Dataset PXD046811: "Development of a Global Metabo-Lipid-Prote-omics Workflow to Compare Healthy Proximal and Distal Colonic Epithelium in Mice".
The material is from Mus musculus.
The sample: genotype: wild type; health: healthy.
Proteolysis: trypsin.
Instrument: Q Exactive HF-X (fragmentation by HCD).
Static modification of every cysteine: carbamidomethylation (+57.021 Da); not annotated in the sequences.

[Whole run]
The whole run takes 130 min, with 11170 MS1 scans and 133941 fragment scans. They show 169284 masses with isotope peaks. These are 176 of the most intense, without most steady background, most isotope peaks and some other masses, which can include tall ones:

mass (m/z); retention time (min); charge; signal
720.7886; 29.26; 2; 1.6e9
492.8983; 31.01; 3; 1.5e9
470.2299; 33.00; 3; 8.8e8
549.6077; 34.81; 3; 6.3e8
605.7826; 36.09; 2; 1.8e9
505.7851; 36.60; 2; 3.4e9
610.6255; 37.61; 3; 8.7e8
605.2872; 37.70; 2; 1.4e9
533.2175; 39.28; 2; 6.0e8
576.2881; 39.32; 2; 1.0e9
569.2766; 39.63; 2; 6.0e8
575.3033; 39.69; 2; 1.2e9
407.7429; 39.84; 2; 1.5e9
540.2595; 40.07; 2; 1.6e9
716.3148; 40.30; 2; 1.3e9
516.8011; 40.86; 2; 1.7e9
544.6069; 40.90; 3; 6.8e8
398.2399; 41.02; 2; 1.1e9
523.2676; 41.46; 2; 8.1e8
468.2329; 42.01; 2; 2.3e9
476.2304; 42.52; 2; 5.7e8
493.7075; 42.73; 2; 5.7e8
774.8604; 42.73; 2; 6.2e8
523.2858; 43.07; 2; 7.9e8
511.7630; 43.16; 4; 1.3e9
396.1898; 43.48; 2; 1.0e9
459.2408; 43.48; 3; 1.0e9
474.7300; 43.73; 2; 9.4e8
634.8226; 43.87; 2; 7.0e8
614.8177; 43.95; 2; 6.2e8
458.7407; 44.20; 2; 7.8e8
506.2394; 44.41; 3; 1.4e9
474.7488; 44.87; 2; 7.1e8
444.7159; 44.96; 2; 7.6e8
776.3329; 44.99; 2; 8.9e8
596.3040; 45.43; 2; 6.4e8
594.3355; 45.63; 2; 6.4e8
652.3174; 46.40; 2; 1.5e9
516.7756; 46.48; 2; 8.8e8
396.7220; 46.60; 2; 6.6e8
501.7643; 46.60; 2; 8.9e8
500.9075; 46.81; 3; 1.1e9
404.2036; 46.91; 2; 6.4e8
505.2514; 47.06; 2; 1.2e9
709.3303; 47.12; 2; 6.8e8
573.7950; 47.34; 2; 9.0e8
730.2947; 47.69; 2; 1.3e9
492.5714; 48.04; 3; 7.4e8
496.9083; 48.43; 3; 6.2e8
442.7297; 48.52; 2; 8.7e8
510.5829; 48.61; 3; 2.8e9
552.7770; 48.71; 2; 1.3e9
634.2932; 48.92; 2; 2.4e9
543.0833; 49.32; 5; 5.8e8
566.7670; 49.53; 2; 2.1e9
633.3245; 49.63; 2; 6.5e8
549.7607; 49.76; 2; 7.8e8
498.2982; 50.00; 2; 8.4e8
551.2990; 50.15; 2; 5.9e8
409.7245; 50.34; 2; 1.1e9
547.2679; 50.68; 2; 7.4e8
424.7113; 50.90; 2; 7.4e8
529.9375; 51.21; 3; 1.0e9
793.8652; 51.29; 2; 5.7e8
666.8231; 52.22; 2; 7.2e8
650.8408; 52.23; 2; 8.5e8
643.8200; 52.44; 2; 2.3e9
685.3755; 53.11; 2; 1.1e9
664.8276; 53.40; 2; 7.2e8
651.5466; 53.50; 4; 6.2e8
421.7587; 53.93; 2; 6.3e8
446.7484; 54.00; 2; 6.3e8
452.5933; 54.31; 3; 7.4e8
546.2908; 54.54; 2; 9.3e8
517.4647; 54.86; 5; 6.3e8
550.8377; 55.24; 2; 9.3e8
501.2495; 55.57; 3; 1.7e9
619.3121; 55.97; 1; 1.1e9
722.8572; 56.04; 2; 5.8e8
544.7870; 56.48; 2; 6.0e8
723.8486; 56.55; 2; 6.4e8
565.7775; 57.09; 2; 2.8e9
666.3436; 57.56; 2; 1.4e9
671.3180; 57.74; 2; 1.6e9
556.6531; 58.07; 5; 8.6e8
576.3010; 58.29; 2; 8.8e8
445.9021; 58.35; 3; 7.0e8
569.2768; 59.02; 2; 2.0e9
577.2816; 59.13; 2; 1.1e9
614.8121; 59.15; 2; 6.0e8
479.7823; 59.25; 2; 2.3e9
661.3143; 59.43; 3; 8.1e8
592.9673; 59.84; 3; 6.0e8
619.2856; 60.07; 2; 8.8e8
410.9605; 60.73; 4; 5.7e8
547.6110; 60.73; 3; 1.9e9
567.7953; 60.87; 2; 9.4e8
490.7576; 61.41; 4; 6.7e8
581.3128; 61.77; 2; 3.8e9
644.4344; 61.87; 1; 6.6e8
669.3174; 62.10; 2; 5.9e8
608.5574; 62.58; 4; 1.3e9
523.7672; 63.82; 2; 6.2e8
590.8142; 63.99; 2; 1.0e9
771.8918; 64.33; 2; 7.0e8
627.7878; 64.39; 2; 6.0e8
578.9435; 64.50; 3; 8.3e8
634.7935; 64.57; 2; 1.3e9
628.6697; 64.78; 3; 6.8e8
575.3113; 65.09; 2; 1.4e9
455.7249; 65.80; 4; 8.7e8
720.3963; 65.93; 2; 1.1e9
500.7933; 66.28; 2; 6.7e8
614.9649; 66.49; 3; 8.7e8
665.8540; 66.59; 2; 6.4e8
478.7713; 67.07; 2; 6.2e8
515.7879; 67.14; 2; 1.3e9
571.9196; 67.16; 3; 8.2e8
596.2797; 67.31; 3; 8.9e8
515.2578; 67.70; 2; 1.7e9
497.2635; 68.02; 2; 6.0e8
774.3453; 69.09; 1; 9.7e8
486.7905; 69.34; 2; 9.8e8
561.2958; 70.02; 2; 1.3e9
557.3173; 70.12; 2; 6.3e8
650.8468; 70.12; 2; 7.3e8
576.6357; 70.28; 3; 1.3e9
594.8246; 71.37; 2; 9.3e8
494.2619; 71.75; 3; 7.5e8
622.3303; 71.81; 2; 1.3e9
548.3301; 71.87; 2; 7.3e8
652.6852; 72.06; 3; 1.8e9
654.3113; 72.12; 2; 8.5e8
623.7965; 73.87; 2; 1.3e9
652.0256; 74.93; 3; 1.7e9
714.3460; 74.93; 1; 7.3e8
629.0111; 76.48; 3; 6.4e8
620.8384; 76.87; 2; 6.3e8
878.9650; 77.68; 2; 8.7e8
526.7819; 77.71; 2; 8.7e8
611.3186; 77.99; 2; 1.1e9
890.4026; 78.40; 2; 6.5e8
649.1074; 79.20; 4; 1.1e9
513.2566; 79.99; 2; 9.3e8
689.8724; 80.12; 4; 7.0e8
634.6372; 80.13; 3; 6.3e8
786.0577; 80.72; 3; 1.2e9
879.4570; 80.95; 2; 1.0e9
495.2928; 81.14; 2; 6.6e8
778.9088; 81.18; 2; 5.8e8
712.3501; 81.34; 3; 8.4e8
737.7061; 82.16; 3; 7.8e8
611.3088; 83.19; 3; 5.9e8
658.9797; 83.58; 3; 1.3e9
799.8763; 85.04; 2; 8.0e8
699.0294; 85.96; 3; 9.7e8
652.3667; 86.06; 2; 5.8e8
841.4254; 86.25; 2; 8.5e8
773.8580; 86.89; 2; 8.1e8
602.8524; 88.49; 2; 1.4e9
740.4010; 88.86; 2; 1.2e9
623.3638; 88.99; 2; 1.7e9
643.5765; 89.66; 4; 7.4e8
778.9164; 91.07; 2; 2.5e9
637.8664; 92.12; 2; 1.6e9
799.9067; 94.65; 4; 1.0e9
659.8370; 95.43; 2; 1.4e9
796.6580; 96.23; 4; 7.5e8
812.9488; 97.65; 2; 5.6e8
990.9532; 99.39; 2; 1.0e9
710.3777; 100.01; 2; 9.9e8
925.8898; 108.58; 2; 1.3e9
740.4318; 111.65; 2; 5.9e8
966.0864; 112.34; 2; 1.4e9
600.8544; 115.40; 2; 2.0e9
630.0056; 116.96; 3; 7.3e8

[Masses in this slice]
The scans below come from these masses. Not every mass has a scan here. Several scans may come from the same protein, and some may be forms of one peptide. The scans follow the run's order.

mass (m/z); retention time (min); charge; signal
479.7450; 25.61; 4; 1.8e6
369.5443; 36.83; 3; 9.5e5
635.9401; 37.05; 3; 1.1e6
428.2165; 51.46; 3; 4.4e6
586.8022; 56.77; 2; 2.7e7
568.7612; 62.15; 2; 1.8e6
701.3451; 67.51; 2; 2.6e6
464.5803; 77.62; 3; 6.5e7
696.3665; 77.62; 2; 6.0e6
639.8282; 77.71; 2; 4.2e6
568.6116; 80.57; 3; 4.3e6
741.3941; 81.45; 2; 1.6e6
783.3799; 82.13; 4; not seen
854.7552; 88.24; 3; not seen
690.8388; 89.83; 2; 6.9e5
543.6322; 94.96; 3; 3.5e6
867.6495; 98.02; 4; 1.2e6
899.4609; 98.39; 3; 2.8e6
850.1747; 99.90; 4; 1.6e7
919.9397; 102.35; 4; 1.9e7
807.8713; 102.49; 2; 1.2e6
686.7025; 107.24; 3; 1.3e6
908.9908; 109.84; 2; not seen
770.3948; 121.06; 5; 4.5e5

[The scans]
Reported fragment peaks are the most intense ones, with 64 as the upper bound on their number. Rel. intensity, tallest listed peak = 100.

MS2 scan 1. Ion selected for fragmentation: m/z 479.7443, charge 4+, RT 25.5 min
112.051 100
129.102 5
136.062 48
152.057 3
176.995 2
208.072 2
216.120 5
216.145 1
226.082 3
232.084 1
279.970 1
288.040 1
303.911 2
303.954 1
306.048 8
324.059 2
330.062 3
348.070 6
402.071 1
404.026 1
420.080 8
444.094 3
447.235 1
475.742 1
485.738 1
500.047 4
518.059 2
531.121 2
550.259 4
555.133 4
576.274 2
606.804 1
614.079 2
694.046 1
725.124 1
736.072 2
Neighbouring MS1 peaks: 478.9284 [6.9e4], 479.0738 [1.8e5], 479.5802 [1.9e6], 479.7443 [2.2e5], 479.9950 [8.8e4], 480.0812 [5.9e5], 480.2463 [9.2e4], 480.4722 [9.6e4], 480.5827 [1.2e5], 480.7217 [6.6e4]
Fragment annotation:
b7++	485.738
b8++ +E	550.259
b9++ +L	606.804
y1-H2O+	129.102
Rank 1: KFDEFFRELLENAEK as its M+1 isotope (prob. 0.20); alternatively KFDEFFRELLEN[Deamidated]AEK (prob. 0.05); alternatively anything else (prob. 0.75)

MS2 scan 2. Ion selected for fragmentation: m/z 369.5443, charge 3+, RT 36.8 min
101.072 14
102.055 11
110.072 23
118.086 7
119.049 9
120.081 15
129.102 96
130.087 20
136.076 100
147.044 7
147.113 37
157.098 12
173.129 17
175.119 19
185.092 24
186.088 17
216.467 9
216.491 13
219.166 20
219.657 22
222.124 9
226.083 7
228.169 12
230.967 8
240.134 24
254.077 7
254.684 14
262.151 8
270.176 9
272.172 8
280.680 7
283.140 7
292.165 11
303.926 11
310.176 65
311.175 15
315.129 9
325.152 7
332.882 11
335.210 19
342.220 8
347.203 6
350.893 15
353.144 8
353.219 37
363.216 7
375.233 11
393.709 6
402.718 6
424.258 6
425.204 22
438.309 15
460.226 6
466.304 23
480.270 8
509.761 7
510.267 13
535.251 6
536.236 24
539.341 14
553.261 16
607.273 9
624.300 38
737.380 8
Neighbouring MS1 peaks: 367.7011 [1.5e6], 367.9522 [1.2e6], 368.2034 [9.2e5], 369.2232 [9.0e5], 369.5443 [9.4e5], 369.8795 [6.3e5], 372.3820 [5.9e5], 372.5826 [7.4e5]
Fragment annotation:
y1+ +K	147.113
y2+ +Y	310.176
y3+ +D	425.204
y4+ +Q	553.261
y5+ +A	624.300
y6+ +I	737.380
y1-H2O+	129.102
y1-NH3+	130.087
y2-H2O+	292.165
y4-H2O+	535.251
y4-NH3+	536.236
y5-NH3+	607.273
b2-NH3+	240.134
b3-NH3+	353.219
b4-NH3+	466.304
a1+	101.072
AQD internal	315.129
imm. Y	136.076
Rank 1: QKLIAQDYK (prob. 0.99)

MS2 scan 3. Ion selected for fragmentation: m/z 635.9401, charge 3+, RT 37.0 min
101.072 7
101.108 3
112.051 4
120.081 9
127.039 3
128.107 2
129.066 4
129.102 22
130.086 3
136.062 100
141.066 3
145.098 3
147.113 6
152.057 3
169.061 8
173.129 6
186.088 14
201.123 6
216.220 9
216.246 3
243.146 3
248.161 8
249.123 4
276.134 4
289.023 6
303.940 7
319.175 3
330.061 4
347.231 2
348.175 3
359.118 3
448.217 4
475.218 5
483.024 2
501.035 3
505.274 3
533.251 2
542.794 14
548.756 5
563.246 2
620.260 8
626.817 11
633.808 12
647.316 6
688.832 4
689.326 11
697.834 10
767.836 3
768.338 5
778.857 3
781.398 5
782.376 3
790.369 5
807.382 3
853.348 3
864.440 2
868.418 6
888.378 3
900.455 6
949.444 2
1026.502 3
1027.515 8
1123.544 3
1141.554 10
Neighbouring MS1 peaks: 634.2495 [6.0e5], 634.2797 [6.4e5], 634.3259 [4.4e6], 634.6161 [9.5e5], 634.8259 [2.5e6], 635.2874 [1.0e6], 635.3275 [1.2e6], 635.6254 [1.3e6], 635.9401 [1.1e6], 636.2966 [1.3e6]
Fragment annotation:
y1+ +K	147.113
y7+	888.378
y15++	853.348
b2+ +VT	201.123
y1-H2O+	129.102
y1-NH3+	130.086
a2+	173.129
imm. K	101.108
Rank 1: VTAGTSNEEECWNGHSK (prob. 0.60); alternatively anything else (prob. 0.40)

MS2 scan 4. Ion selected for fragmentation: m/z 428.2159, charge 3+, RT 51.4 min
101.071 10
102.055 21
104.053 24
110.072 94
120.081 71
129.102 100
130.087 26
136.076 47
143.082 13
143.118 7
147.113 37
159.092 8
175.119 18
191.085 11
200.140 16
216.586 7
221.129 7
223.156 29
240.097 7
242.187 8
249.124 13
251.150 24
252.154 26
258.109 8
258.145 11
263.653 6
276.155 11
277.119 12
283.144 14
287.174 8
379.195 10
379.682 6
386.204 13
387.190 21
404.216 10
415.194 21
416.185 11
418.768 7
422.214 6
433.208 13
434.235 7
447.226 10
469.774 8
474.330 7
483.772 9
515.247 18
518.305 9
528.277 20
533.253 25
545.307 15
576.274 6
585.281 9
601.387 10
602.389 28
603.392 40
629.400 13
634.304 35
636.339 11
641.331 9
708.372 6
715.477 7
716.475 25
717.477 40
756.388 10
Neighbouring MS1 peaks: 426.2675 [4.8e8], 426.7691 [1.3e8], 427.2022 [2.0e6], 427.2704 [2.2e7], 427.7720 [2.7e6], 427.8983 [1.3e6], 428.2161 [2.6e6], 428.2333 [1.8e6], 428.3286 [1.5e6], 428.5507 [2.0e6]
Fragment annotation:
y1+ +K	147.113
y2+ +E	276.155
y3+ +Q	404.216
y4+ +E	533.253
y5+ +T	634.304
y9++	585.281
b2+ +LK	242.187
y1-H2O+	129.102
y1-NH3+	130.087
y2-H2O+	258.145
y3-H2O+	386.204
y3-NH3+	387.190
y4-H2O+	515.247
y9-H2O++	576.274
prec-H2O+++	422.214
imm. Q	101.071
imm. E	102.055
imm. M	104.053
imm. F	120.081
Rank 1: LKFEMTEQEK (prob. 0.99)

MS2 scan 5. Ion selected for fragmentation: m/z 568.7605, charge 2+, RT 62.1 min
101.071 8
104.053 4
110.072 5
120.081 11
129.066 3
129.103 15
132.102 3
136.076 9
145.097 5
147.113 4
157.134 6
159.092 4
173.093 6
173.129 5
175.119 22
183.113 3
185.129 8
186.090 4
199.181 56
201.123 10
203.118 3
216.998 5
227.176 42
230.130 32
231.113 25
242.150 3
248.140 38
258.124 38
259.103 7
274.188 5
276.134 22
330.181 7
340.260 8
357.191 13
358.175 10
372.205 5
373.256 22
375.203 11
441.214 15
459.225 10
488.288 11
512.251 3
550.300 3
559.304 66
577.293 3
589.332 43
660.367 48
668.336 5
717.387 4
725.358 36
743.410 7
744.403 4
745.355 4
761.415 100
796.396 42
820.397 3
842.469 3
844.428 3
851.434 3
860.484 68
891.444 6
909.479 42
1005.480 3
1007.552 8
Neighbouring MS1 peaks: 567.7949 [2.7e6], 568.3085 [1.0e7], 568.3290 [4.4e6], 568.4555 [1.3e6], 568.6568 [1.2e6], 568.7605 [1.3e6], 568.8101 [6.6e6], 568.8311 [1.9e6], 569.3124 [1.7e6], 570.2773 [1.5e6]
Fragment annotation:
y1+ +R	175.119
y5+	577.293
y7+ +GW	820.397
y8+ +A	891.444
y9+ +N	1005.480
y6-H2O+	745.355
imm. M	104.053
imm. W	159.092
Rank 1: MNAGWLDSSR (prob. 0.90)
Probable co-eluting peptide: QFVTATDVVR, charge 2, m/z 568.31; its peaks: y2+ 274.188, b2+ 276.134, y3+ 373.256, b3+ 375.203, y5+ 589.332, y6+ 660.367, y7+ 761.415, y8+ 860.484, y9+ 1007.552

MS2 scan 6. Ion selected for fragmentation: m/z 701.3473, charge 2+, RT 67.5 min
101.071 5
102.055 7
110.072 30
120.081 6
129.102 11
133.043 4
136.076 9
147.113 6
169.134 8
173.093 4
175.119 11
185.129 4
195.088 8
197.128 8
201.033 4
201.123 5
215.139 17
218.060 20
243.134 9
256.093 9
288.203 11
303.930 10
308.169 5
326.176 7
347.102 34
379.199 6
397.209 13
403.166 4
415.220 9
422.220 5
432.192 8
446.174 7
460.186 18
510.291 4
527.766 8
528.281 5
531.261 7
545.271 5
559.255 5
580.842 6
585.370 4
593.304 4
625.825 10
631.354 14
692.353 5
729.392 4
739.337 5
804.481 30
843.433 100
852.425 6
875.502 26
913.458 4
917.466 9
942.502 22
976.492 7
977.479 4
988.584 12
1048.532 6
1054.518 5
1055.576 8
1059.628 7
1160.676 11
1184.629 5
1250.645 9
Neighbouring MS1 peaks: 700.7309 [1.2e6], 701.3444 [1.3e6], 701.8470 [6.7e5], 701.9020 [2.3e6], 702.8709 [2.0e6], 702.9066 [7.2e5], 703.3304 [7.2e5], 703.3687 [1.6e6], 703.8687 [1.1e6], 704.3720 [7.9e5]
Fragment annotation:
y1+ +R	175.119
y6+	631.354
y8+ +PD	843.433
y8++	422.220
y9+ +V	942.502
y11+ +EI	1184.629
b2+ +GC	218.060
b3+ +E	347.102
b4+ +I	460.186
b5+ +V	559.255
a4+	432.192
a5+	531.261
CEI internal	403.166
imm. E	102.055
imm. C(cam)	133.043
Rank 1: GCEIVPDVNVSGR (prob. 0.99)
Probable co-eluting peptide: EITALAPSTMKIK, charge 2, m/z 701.90; its peaks: y1+ 147.113, b2+ 243.134, b4+ 415.220, y8+ 875.502, y9+ 988.584, y10+ 1059.628, y11+ 1160.676

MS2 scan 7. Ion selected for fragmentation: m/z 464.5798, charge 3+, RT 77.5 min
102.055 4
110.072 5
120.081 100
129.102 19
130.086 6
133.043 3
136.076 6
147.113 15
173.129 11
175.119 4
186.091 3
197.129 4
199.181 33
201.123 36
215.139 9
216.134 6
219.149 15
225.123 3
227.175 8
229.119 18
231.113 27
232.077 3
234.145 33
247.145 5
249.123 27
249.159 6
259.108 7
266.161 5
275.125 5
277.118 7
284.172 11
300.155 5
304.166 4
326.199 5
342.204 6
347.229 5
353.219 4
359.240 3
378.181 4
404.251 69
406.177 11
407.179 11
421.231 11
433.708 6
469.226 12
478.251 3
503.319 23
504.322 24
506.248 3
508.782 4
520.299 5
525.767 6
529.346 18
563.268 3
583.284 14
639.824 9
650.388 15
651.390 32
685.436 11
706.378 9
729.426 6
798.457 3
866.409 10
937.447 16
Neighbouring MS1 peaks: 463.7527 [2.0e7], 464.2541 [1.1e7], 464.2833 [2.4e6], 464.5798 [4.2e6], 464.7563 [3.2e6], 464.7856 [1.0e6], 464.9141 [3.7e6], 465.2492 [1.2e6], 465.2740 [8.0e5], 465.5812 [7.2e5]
Fragment annotation:
y1+ +K	147.113
y2+ +H	284.172
y3+ +H	421.231
y4+ +V	520.299
y5+ +W	706.378
y6+ +C	866.409
y6++	433.708
y7+ +A	937.447
y7++	469.226
y8++ +I	525.767
y9++ +D	583.284
y10++ +L	639.824
b2+ +IL	227.175
b3+ +D	342.204
y1-H2O+	129.102
y1-NH3+	130.086
y2-H2O+	266.161
a2+	199.181
imm. H	110.072
imm. C(cam)	133.043
Rank 1: ILDIACWVHHK (prob. 0.99)
Probable co-eluting peptide: ELGVGLALR, charge 2, m/z 464.29; its peaks: y1+ 175.119, b3+ 300.155, y3+ 359.240, y5+ 529.346, y7+ 685.436

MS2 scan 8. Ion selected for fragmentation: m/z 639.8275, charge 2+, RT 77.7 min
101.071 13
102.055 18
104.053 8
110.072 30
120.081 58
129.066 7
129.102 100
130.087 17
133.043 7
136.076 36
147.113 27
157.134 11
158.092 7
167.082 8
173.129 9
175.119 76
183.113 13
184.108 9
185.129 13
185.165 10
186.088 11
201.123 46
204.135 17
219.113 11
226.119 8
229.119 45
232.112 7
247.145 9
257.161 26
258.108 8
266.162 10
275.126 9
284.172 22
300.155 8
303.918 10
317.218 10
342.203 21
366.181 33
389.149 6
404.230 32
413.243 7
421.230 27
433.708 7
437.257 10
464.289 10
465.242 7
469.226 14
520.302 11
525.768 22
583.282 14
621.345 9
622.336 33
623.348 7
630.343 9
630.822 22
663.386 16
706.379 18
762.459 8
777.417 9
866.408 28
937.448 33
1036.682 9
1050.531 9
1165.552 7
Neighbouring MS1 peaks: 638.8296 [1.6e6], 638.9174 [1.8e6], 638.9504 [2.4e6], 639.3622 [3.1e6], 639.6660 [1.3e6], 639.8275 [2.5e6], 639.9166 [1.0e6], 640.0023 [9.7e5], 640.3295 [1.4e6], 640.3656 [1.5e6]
Compared with scan 7, the neutral mass is about 113.08 Da lighter. Shared peaks include that scan's y4+, y5+, y6+, y6++, y7+, y7++, y8++ and y9++.
Fragment annotation:
y1+ +K	147.113
y2+ +H	284.172
y3+ +H	421.230
y4+ +V	520.302
y5+ +W	706.379
y6+ +C	866.408
y6++	433.708
y7+ +A	937.448
y7++	469.226
y8+ +I	1050.531
y8++	525.768
y9+ +D	1165.552
y9++	583.282
b2+ +LD	229.119
b3+ +I	342.203
b4+ +A	413.243
y1-H2O+	129.102
y1-NH3+	130.087
y2-H2O+	266.162
a2+	201.123
prec-H2O++	630.822
DIA internal	300.155
imm. H	110.072
imm. C(cam)	133.043
Rank 1: LDIACWVHHK (prob. 0.99)

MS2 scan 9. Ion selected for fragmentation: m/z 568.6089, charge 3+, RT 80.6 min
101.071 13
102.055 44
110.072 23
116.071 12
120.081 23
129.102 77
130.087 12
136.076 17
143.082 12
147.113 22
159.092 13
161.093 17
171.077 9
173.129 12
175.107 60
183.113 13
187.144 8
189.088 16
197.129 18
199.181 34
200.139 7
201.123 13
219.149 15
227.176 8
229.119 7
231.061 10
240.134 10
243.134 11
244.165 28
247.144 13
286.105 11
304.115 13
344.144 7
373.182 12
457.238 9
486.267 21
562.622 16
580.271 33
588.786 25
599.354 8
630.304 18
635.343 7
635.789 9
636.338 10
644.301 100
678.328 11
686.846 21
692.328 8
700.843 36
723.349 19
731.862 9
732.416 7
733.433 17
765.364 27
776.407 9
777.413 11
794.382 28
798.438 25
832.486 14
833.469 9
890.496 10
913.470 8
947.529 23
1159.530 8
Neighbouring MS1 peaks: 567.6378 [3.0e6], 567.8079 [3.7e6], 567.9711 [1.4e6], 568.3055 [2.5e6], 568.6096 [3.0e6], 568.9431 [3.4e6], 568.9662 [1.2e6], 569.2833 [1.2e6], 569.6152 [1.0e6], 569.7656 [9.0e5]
Fragment annotation:
y2+ +VG	175.107
b2+ +KA	200.139
b6+	776.407
b7+ +H	913.470
b7++	457.238
b9+ +MD	1159.530
b9++	580.271
b10++ +Q	644.301
b11++ +L	700.843
b12++ +E	765.364
b2-NH3+	183.113
b10-NH3++	635.789
b11-NH3++	692.328
imm. Q	101.071
imm. E	102.055
imm. H	110.072
imm. Y	136.076
imm. W	159.092
Rank 1: KAYWQVHMDQLEVG (prob. 0.99)

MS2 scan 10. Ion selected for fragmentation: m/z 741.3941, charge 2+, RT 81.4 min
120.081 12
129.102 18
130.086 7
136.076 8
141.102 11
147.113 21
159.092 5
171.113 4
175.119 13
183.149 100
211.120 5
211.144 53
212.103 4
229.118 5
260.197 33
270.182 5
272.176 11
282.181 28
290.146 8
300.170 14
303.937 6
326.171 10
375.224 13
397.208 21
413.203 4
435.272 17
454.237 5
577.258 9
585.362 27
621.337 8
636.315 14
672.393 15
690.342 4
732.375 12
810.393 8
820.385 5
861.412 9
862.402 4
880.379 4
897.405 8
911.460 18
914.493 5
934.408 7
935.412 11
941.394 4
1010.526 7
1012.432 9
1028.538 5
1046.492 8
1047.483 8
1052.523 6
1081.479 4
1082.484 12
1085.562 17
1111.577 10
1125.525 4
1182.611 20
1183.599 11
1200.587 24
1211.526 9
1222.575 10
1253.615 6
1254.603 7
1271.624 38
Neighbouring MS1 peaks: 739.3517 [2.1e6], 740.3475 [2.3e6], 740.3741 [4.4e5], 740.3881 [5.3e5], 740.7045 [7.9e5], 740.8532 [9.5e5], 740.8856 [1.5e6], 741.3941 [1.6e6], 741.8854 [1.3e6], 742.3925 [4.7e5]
Fragment annotation:
y1+ +R	175.119
y8+	911.460
y9+ +V	1010.526
y10+ +T	1111.577
y11+ +A	1182.611
b2+ +LW	300.170
a2+	272.176
imm. Y	136.076
imm. W	159.092
Rank 1: LWATVTNSYLGTR (prob. 0.90)
Probable co-eluting peptide: LGVEFDEITADDR, charge 2, m/z 740.35; its peaks: b2+ 171.113, b3+ 270.182, y2+ 290.146, y5+ 577.258, y6+ 690.342, y8+ 934.408, y9+ 1081.479

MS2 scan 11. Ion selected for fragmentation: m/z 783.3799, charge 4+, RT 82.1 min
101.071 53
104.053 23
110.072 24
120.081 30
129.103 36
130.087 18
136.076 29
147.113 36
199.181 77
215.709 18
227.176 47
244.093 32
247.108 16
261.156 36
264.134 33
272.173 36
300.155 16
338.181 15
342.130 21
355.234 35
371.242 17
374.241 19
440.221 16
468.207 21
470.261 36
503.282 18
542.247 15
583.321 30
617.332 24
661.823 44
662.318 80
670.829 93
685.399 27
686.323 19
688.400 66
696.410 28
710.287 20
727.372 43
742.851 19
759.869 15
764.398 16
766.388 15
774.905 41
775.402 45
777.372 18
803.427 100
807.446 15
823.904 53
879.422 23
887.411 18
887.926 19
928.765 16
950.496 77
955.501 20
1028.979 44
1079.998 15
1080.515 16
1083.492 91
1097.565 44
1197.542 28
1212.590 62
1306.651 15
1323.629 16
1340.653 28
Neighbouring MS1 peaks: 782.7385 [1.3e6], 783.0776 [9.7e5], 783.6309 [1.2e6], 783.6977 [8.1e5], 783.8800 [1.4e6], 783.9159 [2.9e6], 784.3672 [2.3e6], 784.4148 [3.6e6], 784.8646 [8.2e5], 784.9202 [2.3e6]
Fragment annotation:
y1+ +K	147.113
y5+	583.321
y6+ +L	696.410
y8+ +MQ	955.501
y13++	742.851
b10+++	440.221
b12++ +AE	759.869
b13++ +Q	823.904
y1-H2O+	129.103
y1-NH3+	130.087
y7-NH3+	807.446
b17-H2O++	1028.979
b18-NH3++	1079.998
imm. Q	101.071
imm. M	104.053
imm. H	110.072
imm. Y	136.076
Rank 1: YYQHLYSIHLAEQPEDSTMQLADHIK (prob. 0.90)
Probable co-eluting peptide: LLQDFFNGKELNK, charge 2, m/z 783.42; its peaks: b2+ 227.176, y2+ 261.156, b3+ 355.234, y3+ 374.241, b4+ 470.261, y4+ 503.282, b5+ 617.332, y6+ 688.400, b6+ 764.398

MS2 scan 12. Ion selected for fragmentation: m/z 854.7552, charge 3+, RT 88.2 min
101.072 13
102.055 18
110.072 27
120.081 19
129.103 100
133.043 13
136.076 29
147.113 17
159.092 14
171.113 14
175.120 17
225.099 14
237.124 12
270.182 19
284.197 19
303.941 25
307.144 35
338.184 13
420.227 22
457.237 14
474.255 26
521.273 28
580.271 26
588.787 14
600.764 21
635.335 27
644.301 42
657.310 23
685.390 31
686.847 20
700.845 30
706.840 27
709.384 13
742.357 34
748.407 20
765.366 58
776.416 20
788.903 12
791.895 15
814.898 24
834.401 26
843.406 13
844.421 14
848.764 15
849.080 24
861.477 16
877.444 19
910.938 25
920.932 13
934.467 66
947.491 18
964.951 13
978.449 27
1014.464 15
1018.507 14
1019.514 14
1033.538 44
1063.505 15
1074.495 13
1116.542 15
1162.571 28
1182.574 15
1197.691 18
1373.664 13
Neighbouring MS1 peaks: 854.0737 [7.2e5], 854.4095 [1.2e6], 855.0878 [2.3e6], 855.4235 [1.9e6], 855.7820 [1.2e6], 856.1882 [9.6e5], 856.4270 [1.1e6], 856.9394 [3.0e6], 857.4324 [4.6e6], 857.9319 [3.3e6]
Relative to scan 9, the neutral mass is about 858.44 Da heavier. Recurring here: that scan's b6+, b7++, b9++, b10++, b11++ and b12++. Shifted by that mass: scan 9's y2+ to 1033.538 (y9+ here).
Fragment annotation:
y1+ +K	147.113
y2+ +C	307.144
y3+ +L	420.227
y4+ +T	521.273
y7+ +NEL	877.444
y8+ +G	934.467
y9+ +V	1033.538
y10+ +E	1162.571
b6+	776.416
b7++ +H	457.237
b9++ +MD	580.271
b10++ +Q	644.301
b11++ +L	700.845
b12++ +E	765.366
b13++ +V	814.898
b14++ +G	843.406
b16++ +NE	964.951
y1-H2O+	129.103
b14-H2O++	834.401
b18-NH3++	1063.505
prec-NH3+++	849.080
imm. Q	101.072
imm. E	102.055
imm. H	110.072
imm. C(cam)	133.043
imm. Y	136.076
imm. W	159.092
Rank 1: KAYWQVHMDQLEVGNELTLCK (prob. 0.99)

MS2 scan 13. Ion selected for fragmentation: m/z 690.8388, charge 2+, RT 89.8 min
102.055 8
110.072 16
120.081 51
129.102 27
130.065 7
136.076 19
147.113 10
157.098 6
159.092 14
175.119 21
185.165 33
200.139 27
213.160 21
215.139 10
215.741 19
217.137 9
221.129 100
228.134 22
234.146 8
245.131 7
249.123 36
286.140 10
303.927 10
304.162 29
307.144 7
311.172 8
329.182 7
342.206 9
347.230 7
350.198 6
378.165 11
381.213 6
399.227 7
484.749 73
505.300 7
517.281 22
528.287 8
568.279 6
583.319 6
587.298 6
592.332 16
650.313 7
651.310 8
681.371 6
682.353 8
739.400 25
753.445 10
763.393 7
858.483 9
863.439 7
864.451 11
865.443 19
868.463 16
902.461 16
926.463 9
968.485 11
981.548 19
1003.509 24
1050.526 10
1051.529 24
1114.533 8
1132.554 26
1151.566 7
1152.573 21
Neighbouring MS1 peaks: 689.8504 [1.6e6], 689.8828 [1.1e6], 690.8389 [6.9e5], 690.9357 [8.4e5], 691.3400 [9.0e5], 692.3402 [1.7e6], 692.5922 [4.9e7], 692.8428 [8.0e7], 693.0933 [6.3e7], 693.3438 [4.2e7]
Fragment annotation:
y1+ +K	147.113
y2+ +S	234.146
y3+ +L	347.230
y5+ +SA	505.300
y6+ +S	592.332
y7+ +F	739.400
y8+ +Y	902.461
y9+ +T	1003.509
y10+ +E	1132.554
b2+ +TF	249.123
b3+ +E	378.165
y1-H2O+	129.102
y10-H2O+	1114.533
a2+	221.129
imm. E	102.055
imm. F	120.081
imm. Y	136.076
Rank 1: TFETYFSSALSK (prob. 0.99)

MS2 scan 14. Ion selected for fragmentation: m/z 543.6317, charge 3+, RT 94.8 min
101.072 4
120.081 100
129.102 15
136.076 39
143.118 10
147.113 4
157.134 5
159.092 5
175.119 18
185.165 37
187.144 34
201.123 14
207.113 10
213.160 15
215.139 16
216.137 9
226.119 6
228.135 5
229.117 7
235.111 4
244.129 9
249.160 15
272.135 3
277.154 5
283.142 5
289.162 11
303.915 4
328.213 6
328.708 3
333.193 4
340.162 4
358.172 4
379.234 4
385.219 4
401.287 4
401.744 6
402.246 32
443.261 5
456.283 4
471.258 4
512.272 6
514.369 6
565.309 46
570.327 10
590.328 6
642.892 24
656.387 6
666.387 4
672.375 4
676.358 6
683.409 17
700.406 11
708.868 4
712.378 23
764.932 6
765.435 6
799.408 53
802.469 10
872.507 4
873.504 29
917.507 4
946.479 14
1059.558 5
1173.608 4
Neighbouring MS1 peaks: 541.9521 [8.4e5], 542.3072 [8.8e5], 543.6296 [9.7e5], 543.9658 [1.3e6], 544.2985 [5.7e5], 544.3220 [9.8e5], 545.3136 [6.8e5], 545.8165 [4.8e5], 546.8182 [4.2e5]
Fragment annotation:
y1+ +R	175.119
y2+ +N	289.162
y3+ +L	402.246
y4+ +Y	565.309
y5+ +F	712.378
y6+ +S	799.408
y7+ +F	946.479
y8+ +I	1059.558
y9+ +N	1173.608
y11++ +DK	708.868
b2+ +LV	213.160
b4+ +DK	456.283
b5+ +N	570.327
b6+ +I	683.409
b8+ +FS	917.507
y2-NH3+	272.135
y3-NH3+	385.219
b5-NH3++	277.154
b6-NH3+	666.387
a2+	185.165
NI internal	228.135
DK internal	244.129
DKN internal	358.172
DKNI internal	471.258
imm. F	120.081
imm. Y	136.076
Rank 1: LVDKNIFSFYLNR (prob. 0.99)

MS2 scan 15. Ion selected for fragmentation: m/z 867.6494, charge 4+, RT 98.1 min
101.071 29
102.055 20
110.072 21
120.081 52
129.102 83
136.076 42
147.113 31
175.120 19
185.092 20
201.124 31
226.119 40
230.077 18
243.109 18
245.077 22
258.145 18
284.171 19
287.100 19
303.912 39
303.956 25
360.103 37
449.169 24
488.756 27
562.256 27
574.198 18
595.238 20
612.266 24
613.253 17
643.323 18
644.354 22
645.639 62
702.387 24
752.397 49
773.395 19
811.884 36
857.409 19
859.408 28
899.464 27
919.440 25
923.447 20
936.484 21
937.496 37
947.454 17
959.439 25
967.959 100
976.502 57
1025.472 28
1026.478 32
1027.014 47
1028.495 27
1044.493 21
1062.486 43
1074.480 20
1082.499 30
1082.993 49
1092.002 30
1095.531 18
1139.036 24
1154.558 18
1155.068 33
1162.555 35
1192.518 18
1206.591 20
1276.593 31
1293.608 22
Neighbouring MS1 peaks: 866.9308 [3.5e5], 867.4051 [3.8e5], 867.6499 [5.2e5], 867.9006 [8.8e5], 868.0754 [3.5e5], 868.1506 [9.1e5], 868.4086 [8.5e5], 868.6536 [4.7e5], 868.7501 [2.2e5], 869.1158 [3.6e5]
Fragment annotation:
y1+ +K	147.113
y2+ +H	284.171
y5+ +MVE	643.323
y8+ +PHV	976.502
y8++	488.756
y10+ +GE	1162.555
y11+ +M	1293.608
y14++ +SEL	811.884
y16++ +SQ	919.440
y17++ +P	967.959
y17+++	645.639
y18++ +D	1025.472
y19++ +N	1082.499
y20++ +L	1139.036
b3+ +GND	287.100
y1-H2O+	129.102
y11-NH3+	1276.593
y17-NH3++	959.439
b6-H2O+	612.266
b6-NH3+	613.253
GFED internal	449.169
imm. Q	101.071
imm. E	102.055
imm. H	110.072
imm. F	120.081
y19++ isotope	1082.993
Rank 1: GNDETIGFEDILNDPSQSELMGEPHVMVEHK (prob. 0.90)

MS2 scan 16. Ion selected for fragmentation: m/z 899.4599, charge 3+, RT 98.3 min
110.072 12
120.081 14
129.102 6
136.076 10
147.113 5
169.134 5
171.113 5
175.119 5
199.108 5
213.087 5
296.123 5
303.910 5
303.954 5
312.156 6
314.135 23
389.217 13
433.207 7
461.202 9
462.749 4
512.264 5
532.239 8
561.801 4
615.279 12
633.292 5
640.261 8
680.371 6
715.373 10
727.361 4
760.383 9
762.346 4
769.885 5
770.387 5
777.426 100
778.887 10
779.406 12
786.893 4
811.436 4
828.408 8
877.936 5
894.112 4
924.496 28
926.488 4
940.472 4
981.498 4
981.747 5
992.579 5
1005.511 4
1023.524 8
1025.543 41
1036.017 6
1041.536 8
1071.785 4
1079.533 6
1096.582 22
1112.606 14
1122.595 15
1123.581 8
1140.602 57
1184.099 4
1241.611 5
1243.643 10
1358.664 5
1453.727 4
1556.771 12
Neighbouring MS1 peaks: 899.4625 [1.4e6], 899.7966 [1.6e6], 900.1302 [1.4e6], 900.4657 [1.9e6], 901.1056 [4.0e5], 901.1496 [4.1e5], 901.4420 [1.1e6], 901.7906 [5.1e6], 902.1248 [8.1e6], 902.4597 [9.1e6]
Fragment annotation:
y1+ +R	175.119
y6+	680.371
y7+ +P	777.426
y7++	389.217
y8+ +F	924.496
y8++	462.749
y9+ +T	1025.543
y10+ +A	1096.582
y11+ +F	1243.643
y12+ +D	1358.664
y14+ +PT	1556.771
y14++	778.887
y22++	1184.099
b6+	715.373
b9+ +PGA	940.472
b10+ +T	1041.536
b11+ +V	1140.602
b14+ +PTD	1453.727
b14++	727.361
y14-H2O++	769.885
y14-NH3++	770.387
b2-H2O+	213.087
b3-H2O+	312.156
b10-H2O+	1023.524
b10-H2O++	512.264
b11-H2O+	1122.595
b11-NH3+	1123.581
b11-H2O++	561.801
b17-H2O++	877.936
a11+	1112.606
PT-CO internal	171.113
PT internal	199.108
PTD-H2O internal	296.123
PTD internal	314.135
TFPS internal	433.207
PTDF internal	461.202
PTDFA internal	532.239
PTDFAT internal	633.292
imm. F	120.081
Rank 1: ETVTQRPGATVPTDFATFPSSAFLR (prob. 0.99)

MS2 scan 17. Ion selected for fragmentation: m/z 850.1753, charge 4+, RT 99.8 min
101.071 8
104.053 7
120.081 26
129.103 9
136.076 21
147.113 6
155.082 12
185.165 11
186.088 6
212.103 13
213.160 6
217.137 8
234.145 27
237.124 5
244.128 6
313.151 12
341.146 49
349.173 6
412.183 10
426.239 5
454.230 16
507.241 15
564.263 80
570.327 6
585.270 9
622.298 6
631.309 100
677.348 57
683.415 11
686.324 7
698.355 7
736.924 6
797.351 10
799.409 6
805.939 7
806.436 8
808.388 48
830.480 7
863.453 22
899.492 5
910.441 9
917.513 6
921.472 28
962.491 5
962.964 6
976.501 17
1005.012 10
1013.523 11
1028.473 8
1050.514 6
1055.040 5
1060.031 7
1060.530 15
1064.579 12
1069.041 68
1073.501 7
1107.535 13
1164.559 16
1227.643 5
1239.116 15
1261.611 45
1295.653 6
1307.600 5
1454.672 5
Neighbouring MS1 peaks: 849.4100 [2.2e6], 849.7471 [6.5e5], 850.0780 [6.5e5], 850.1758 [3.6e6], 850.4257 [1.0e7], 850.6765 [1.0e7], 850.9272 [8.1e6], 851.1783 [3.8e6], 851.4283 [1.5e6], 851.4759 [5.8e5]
Relative to scan 14, this peptide measures about 1768.80 Da heavier. Recurring here: scan 14's b2+, b5+, b6+ and b8+.
Fragment annotation:
y1+ +K	147.113
y2+ +S	234.145
y3+ +D	349.173
y5+ +GT	507.241
y6+ +G	564.263
y7+ +L	677.348
y8+ +M	808.388
y9+ +L	921.472
y10+ +E	1050.514
y11+ +G	1107.535
y12+ +G	1164.559
y13+ +P	1261.611
y13++	631.309
b2+ +LV	213.160
b5+ +DKN	570.327
b6+ +I	683.415
b7+ +F	830.480
b8+ +S	917.513
b9+ +F	1064.579
b10+ +Y	1227.643
b13++ +LNR	805.939
b14++ +D	863.453
b16++ +PE	976.501
b17++ +G	1005.012
b18++ +Q	1069.041
b22++	1239.116
b23++ +L	1295.653
y1-H2O+	129.103
y13-H2O++	622.298
b8-H2O+	899.492
b18-H2O++	1060.031
b18-NH3++	1060.530
a2+	185.165
PG internal	155.082
GQ internal	186.088
PGG internal	212.103
DK internal	244.128
PGGE internal	341.146
PEGQ internal	412.183
PGGEL internal	454.230
PGGELM internal	585.270
imm. Q	101.071
imm. M	104.053
imm. F	120.081
imm. Y	136.076
b13++ isotope	806.436
Rank 1: LVDKNIFSFYLNRDPEGQPGGELMLGGTDSK (prob. 0.99)

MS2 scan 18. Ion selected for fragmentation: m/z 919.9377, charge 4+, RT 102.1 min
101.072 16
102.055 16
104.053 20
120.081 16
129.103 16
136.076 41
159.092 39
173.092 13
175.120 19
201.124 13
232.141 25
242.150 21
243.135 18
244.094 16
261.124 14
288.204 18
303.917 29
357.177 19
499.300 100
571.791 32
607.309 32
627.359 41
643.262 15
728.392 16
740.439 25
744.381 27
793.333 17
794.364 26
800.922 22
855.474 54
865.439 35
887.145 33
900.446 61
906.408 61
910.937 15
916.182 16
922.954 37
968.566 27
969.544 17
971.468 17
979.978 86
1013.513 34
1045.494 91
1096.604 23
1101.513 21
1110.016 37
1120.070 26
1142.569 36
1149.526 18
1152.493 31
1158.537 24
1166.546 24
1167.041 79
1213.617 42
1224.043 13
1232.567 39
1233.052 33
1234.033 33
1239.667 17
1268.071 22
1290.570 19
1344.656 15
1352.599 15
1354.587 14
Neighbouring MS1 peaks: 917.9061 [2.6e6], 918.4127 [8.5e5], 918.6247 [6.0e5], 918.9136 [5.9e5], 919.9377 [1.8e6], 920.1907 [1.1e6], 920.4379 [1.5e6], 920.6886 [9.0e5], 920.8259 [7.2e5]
Fragment annotation:
y1+ +R	175.120
y2+ +L	288.204
y12++	744.381
y13++ +L	800.922
y14++ +E	865.439
y15++ +D	922.954
y16++ +N	979.978
y17++ +M	1045.494
y18++ +E	1110.016
y19++ +N	1167.041
y20++ +M	1232.567
y21++ +A	1268.071
b2+ +EL	243.135
b6+	728.392
b8+ +GD	900.446
b9+ +L	1013.513
b10+ +E	1142.569
b10++	571.791
b11+ +A	1213.617
b11++	607.309
b12+ +M	1344.656
b14++ +NE	794.364
b21++	1224.043
y16-NH3++	971.468
y18-NH3++	1101.513
y19-NH3++	1158.537
a1+	102.055
TV internal	201.124
LQ internal	242.150
NE internal	244.094
imm. Q	101.072
imm. M	104.053
Rank 1: ELRETVGDLEAMNEMNDELQENARETELELR (prob. 0.98)

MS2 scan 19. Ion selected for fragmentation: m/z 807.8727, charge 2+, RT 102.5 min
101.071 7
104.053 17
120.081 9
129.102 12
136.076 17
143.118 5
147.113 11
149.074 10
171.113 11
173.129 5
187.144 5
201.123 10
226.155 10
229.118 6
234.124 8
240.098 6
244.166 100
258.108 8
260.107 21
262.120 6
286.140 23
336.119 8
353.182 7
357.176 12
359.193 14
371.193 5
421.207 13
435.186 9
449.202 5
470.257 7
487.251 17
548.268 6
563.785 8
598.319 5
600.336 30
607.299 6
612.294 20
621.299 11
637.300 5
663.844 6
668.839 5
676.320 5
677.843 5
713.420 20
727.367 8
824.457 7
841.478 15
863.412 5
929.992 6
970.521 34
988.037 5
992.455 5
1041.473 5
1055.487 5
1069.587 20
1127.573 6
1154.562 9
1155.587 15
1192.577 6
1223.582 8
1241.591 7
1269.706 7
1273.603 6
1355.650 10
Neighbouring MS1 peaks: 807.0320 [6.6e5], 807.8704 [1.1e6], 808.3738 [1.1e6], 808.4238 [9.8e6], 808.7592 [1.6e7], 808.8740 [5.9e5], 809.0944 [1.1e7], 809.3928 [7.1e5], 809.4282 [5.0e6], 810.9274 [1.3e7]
Fragment annotation:
y1+ +K	147.113
y6+	863.412
y7+ +E	992.455
y9+ +SL	1192.577
b2+ +MQ	260.107
y1-H2O+	129.102
imm. Q	101.071
imm. M	104.053
imm. F	120.081
imm. Y	136.076
Rank 1: MQYSLEYFQFMK (prob. 0.90)

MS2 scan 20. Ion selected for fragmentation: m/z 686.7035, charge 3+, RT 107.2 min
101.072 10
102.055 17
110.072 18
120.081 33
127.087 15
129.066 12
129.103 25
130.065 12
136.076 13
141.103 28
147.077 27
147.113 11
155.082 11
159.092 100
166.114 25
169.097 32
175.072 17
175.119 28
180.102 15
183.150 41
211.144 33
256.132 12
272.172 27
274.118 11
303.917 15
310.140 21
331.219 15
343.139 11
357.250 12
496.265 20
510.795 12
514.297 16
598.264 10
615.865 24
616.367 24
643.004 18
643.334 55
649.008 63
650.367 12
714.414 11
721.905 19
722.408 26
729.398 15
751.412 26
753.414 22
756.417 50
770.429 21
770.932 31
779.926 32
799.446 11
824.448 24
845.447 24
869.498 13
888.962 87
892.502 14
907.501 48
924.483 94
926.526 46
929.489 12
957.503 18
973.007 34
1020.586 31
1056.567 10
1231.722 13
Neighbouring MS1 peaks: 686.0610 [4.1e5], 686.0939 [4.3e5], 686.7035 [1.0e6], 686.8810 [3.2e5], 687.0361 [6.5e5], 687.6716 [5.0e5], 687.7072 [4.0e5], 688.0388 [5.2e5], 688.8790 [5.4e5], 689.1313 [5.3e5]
Fragment annotation:
y1+ +R	175.119
y2+ +R	331.219
y2++	166.114
y12++	729.398
y13++ +T	779.926
y14++ +M	845.447
y15++ +S	888.962
y16++ +A	924.483
y17++ +P	973.007
y17+++	649.008
b2+ +IP	211.144
a2+	183.150
imm. E	102.055
Rank 1: IPASMTAEELTLEILDRR (prob. 0.90)

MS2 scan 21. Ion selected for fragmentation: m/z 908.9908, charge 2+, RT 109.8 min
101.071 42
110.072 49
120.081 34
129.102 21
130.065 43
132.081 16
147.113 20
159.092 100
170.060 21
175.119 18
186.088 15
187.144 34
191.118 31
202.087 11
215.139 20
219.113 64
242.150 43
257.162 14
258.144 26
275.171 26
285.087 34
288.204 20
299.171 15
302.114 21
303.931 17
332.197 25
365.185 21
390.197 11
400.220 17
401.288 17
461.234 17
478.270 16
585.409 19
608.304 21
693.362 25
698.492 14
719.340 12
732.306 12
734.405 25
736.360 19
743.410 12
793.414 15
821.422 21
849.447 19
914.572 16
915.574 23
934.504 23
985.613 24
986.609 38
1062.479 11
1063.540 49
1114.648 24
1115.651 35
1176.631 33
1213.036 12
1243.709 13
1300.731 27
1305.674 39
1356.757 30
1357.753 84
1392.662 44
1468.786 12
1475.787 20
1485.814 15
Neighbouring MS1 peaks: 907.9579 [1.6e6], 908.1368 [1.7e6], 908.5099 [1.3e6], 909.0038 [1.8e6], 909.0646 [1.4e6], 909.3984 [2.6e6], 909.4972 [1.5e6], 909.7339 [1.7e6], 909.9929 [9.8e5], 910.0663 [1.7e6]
Fragment annotation:
y1+ +R	175.119
y2+ +L	288.204
y3+ +L	401.288
y5+ +AL	585.409
y6+ +I	698.492
y8+ +TD	914.572
y9+ +A	985.613
y10+ +E	1114.648
y11+ +Q[Deamidated]	1243.709
y12+ +G	1300.731
y13+ +G	1357.753
y14+ +Q	1485.814
y14++	743.410
b2+ +AF	219.113
b3+ +L	332.197
y14-NH3+	1468.786
y14-H2O++	734.405
a2+	191.118
LQG internal	299.171
imm. Q	101.071
imm. F	120.081
Rank 1: AFLQGGQ[Deamidated]EATDIALLLR (prob. 0.98)

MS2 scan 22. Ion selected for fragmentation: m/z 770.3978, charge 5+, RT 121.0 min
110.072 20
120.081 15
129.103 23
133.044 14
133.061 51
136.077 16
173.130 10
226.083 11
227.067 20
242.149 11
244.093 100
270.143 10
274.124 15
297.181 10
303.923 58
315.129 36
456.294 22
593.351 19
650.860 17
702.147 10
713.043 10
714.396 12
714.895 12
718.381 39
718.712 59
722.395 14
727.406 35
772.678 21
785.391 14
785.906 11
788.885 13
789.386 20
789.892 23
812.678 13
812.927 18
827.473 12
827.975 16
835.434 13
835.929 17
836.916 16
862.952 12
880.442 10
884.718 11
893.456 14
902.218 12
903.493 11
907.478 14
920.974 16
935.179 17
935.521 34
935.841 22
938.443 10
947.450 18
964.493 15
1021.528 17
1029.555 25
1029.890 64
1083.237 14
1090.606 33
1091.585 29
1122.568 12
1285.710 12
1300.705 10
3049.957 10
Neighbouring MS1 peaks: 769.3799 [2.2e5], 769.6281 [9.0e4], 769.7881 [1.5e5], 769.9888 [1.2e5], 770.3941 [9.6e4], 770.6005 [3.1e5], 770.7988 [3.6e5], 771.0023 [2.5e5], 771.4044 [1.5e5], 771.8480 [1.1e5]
Fragment annotation:
y4+	456.294
y5+ +H	593.351
y5++	297.181
y6+ +E	722.395
y12++	714.396
y14++ +LL	827.473
y19++	1090.606
y19+++	727.406
y24+++	935.179
y26+++ +PW	1029.555
b2+ +DQ	244.093
b3+ +A	315.129
b2-H2O+	226.083
b2-NH3+	227.067
imm. H	110.072
imm. C(cam)	133.044
imm. Y	136.077
y12++ isotope	714.895
y14++ isotope	827.975
y24+++ isotope	935.521
y26+++ isotope	1029.890
Rank 1: DQASSLCPWPHYLLPDTNVLLHQIDVLEHPAIR (prob. 0.90)

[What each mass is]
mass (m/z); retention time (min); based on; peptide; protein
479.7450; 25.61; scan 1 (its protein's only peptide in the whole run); KFDEFFRELLENAEK as its M+1 isotope (only a guess); Gpc6, if the peptide is right (rests on one peptide)
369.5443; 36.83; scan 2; QKLIAQDYK; Glg1
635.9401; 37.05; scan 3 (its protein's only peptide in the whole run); VTAGTSNEEECWNGHSK (uncertain); Gpc6, if the peptide is right (rests on one peptide)
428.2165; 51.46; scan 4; LKFEMTEQEK; Slmap
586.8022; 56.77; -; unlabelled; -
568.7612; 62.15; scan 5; MNAGWLDSSR; Fermt1
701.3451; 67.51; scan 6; GCEIVPDVNVSGR; Fermt1
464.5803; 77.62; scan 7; ILDIACWVHHK; Ctsd
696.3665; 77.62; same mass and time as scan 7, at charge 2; ILDIACWVHHK; Ctsd
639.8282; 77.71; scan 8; LDIACWVHHK; Ctsd
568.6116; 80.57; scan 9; KAYWQVHMDQLEVG; Ctsd
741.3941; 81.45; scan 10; LWATVTNSYLGTR; Pgghg
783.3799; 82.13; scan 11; YYQHLYSIHLAEQPEDSTMQLADHIK; Dctn1
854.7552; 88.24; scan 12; KAYWQVHMDQLEVGNELTLCK; Ctsd
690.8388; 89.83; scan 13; TFETYFSSALSK; St3gal6
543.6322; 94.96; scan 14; LVDKNIFSFYLNR; Ctsd
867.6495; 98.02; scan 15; GNDETIGFEDILNDPSQSELMGEPHVMVEHK; Pomp
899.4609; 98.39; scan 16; ETVTQRPGATVPTDFATFPSSAFLR; Dctn1
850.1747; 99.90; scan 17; LVDKNIFSFYLNRDPEGQPGGELMLGGTDSK; Ctsd
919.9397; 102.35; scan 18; ELRETVGDLEAMNEMNDELQENARETELELR; Dctn1
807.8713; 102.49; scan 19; MQYSLEYFQFMK; Usp9x
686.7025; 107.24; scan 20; IPASMTAEELTLEILDRR; Arap1
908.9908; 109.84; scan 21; AFLQGGQ[Deamidated]EATDIALLLR; Dctn1
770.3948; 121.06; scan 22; DQASSLCPWPHYLLPDTNVLLHQIDVLEHPAIR; Dis3

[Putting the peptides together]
- Scans 5 and 6: 2 peptides of Fermitin family homolog 1 (Fermt1, P59113). These scans cover residues 246-255 and 422-434 of its 677 residues.
- Scans 7, 8, 9, 12, 14 and 17: 6 peptides of Cathepsin D (Ctsd, P18242). These scans cover residues 112-122, 221-251 and 265-285 of its 410 residues.
- Scans 11, 16, 18 and 21: 4 peptides of Dynactin subunit 1 (Dctn1, O08788). These scans cover residues 456-486, 726-751, 769-785 and 1212-1236 of its 1281 residues.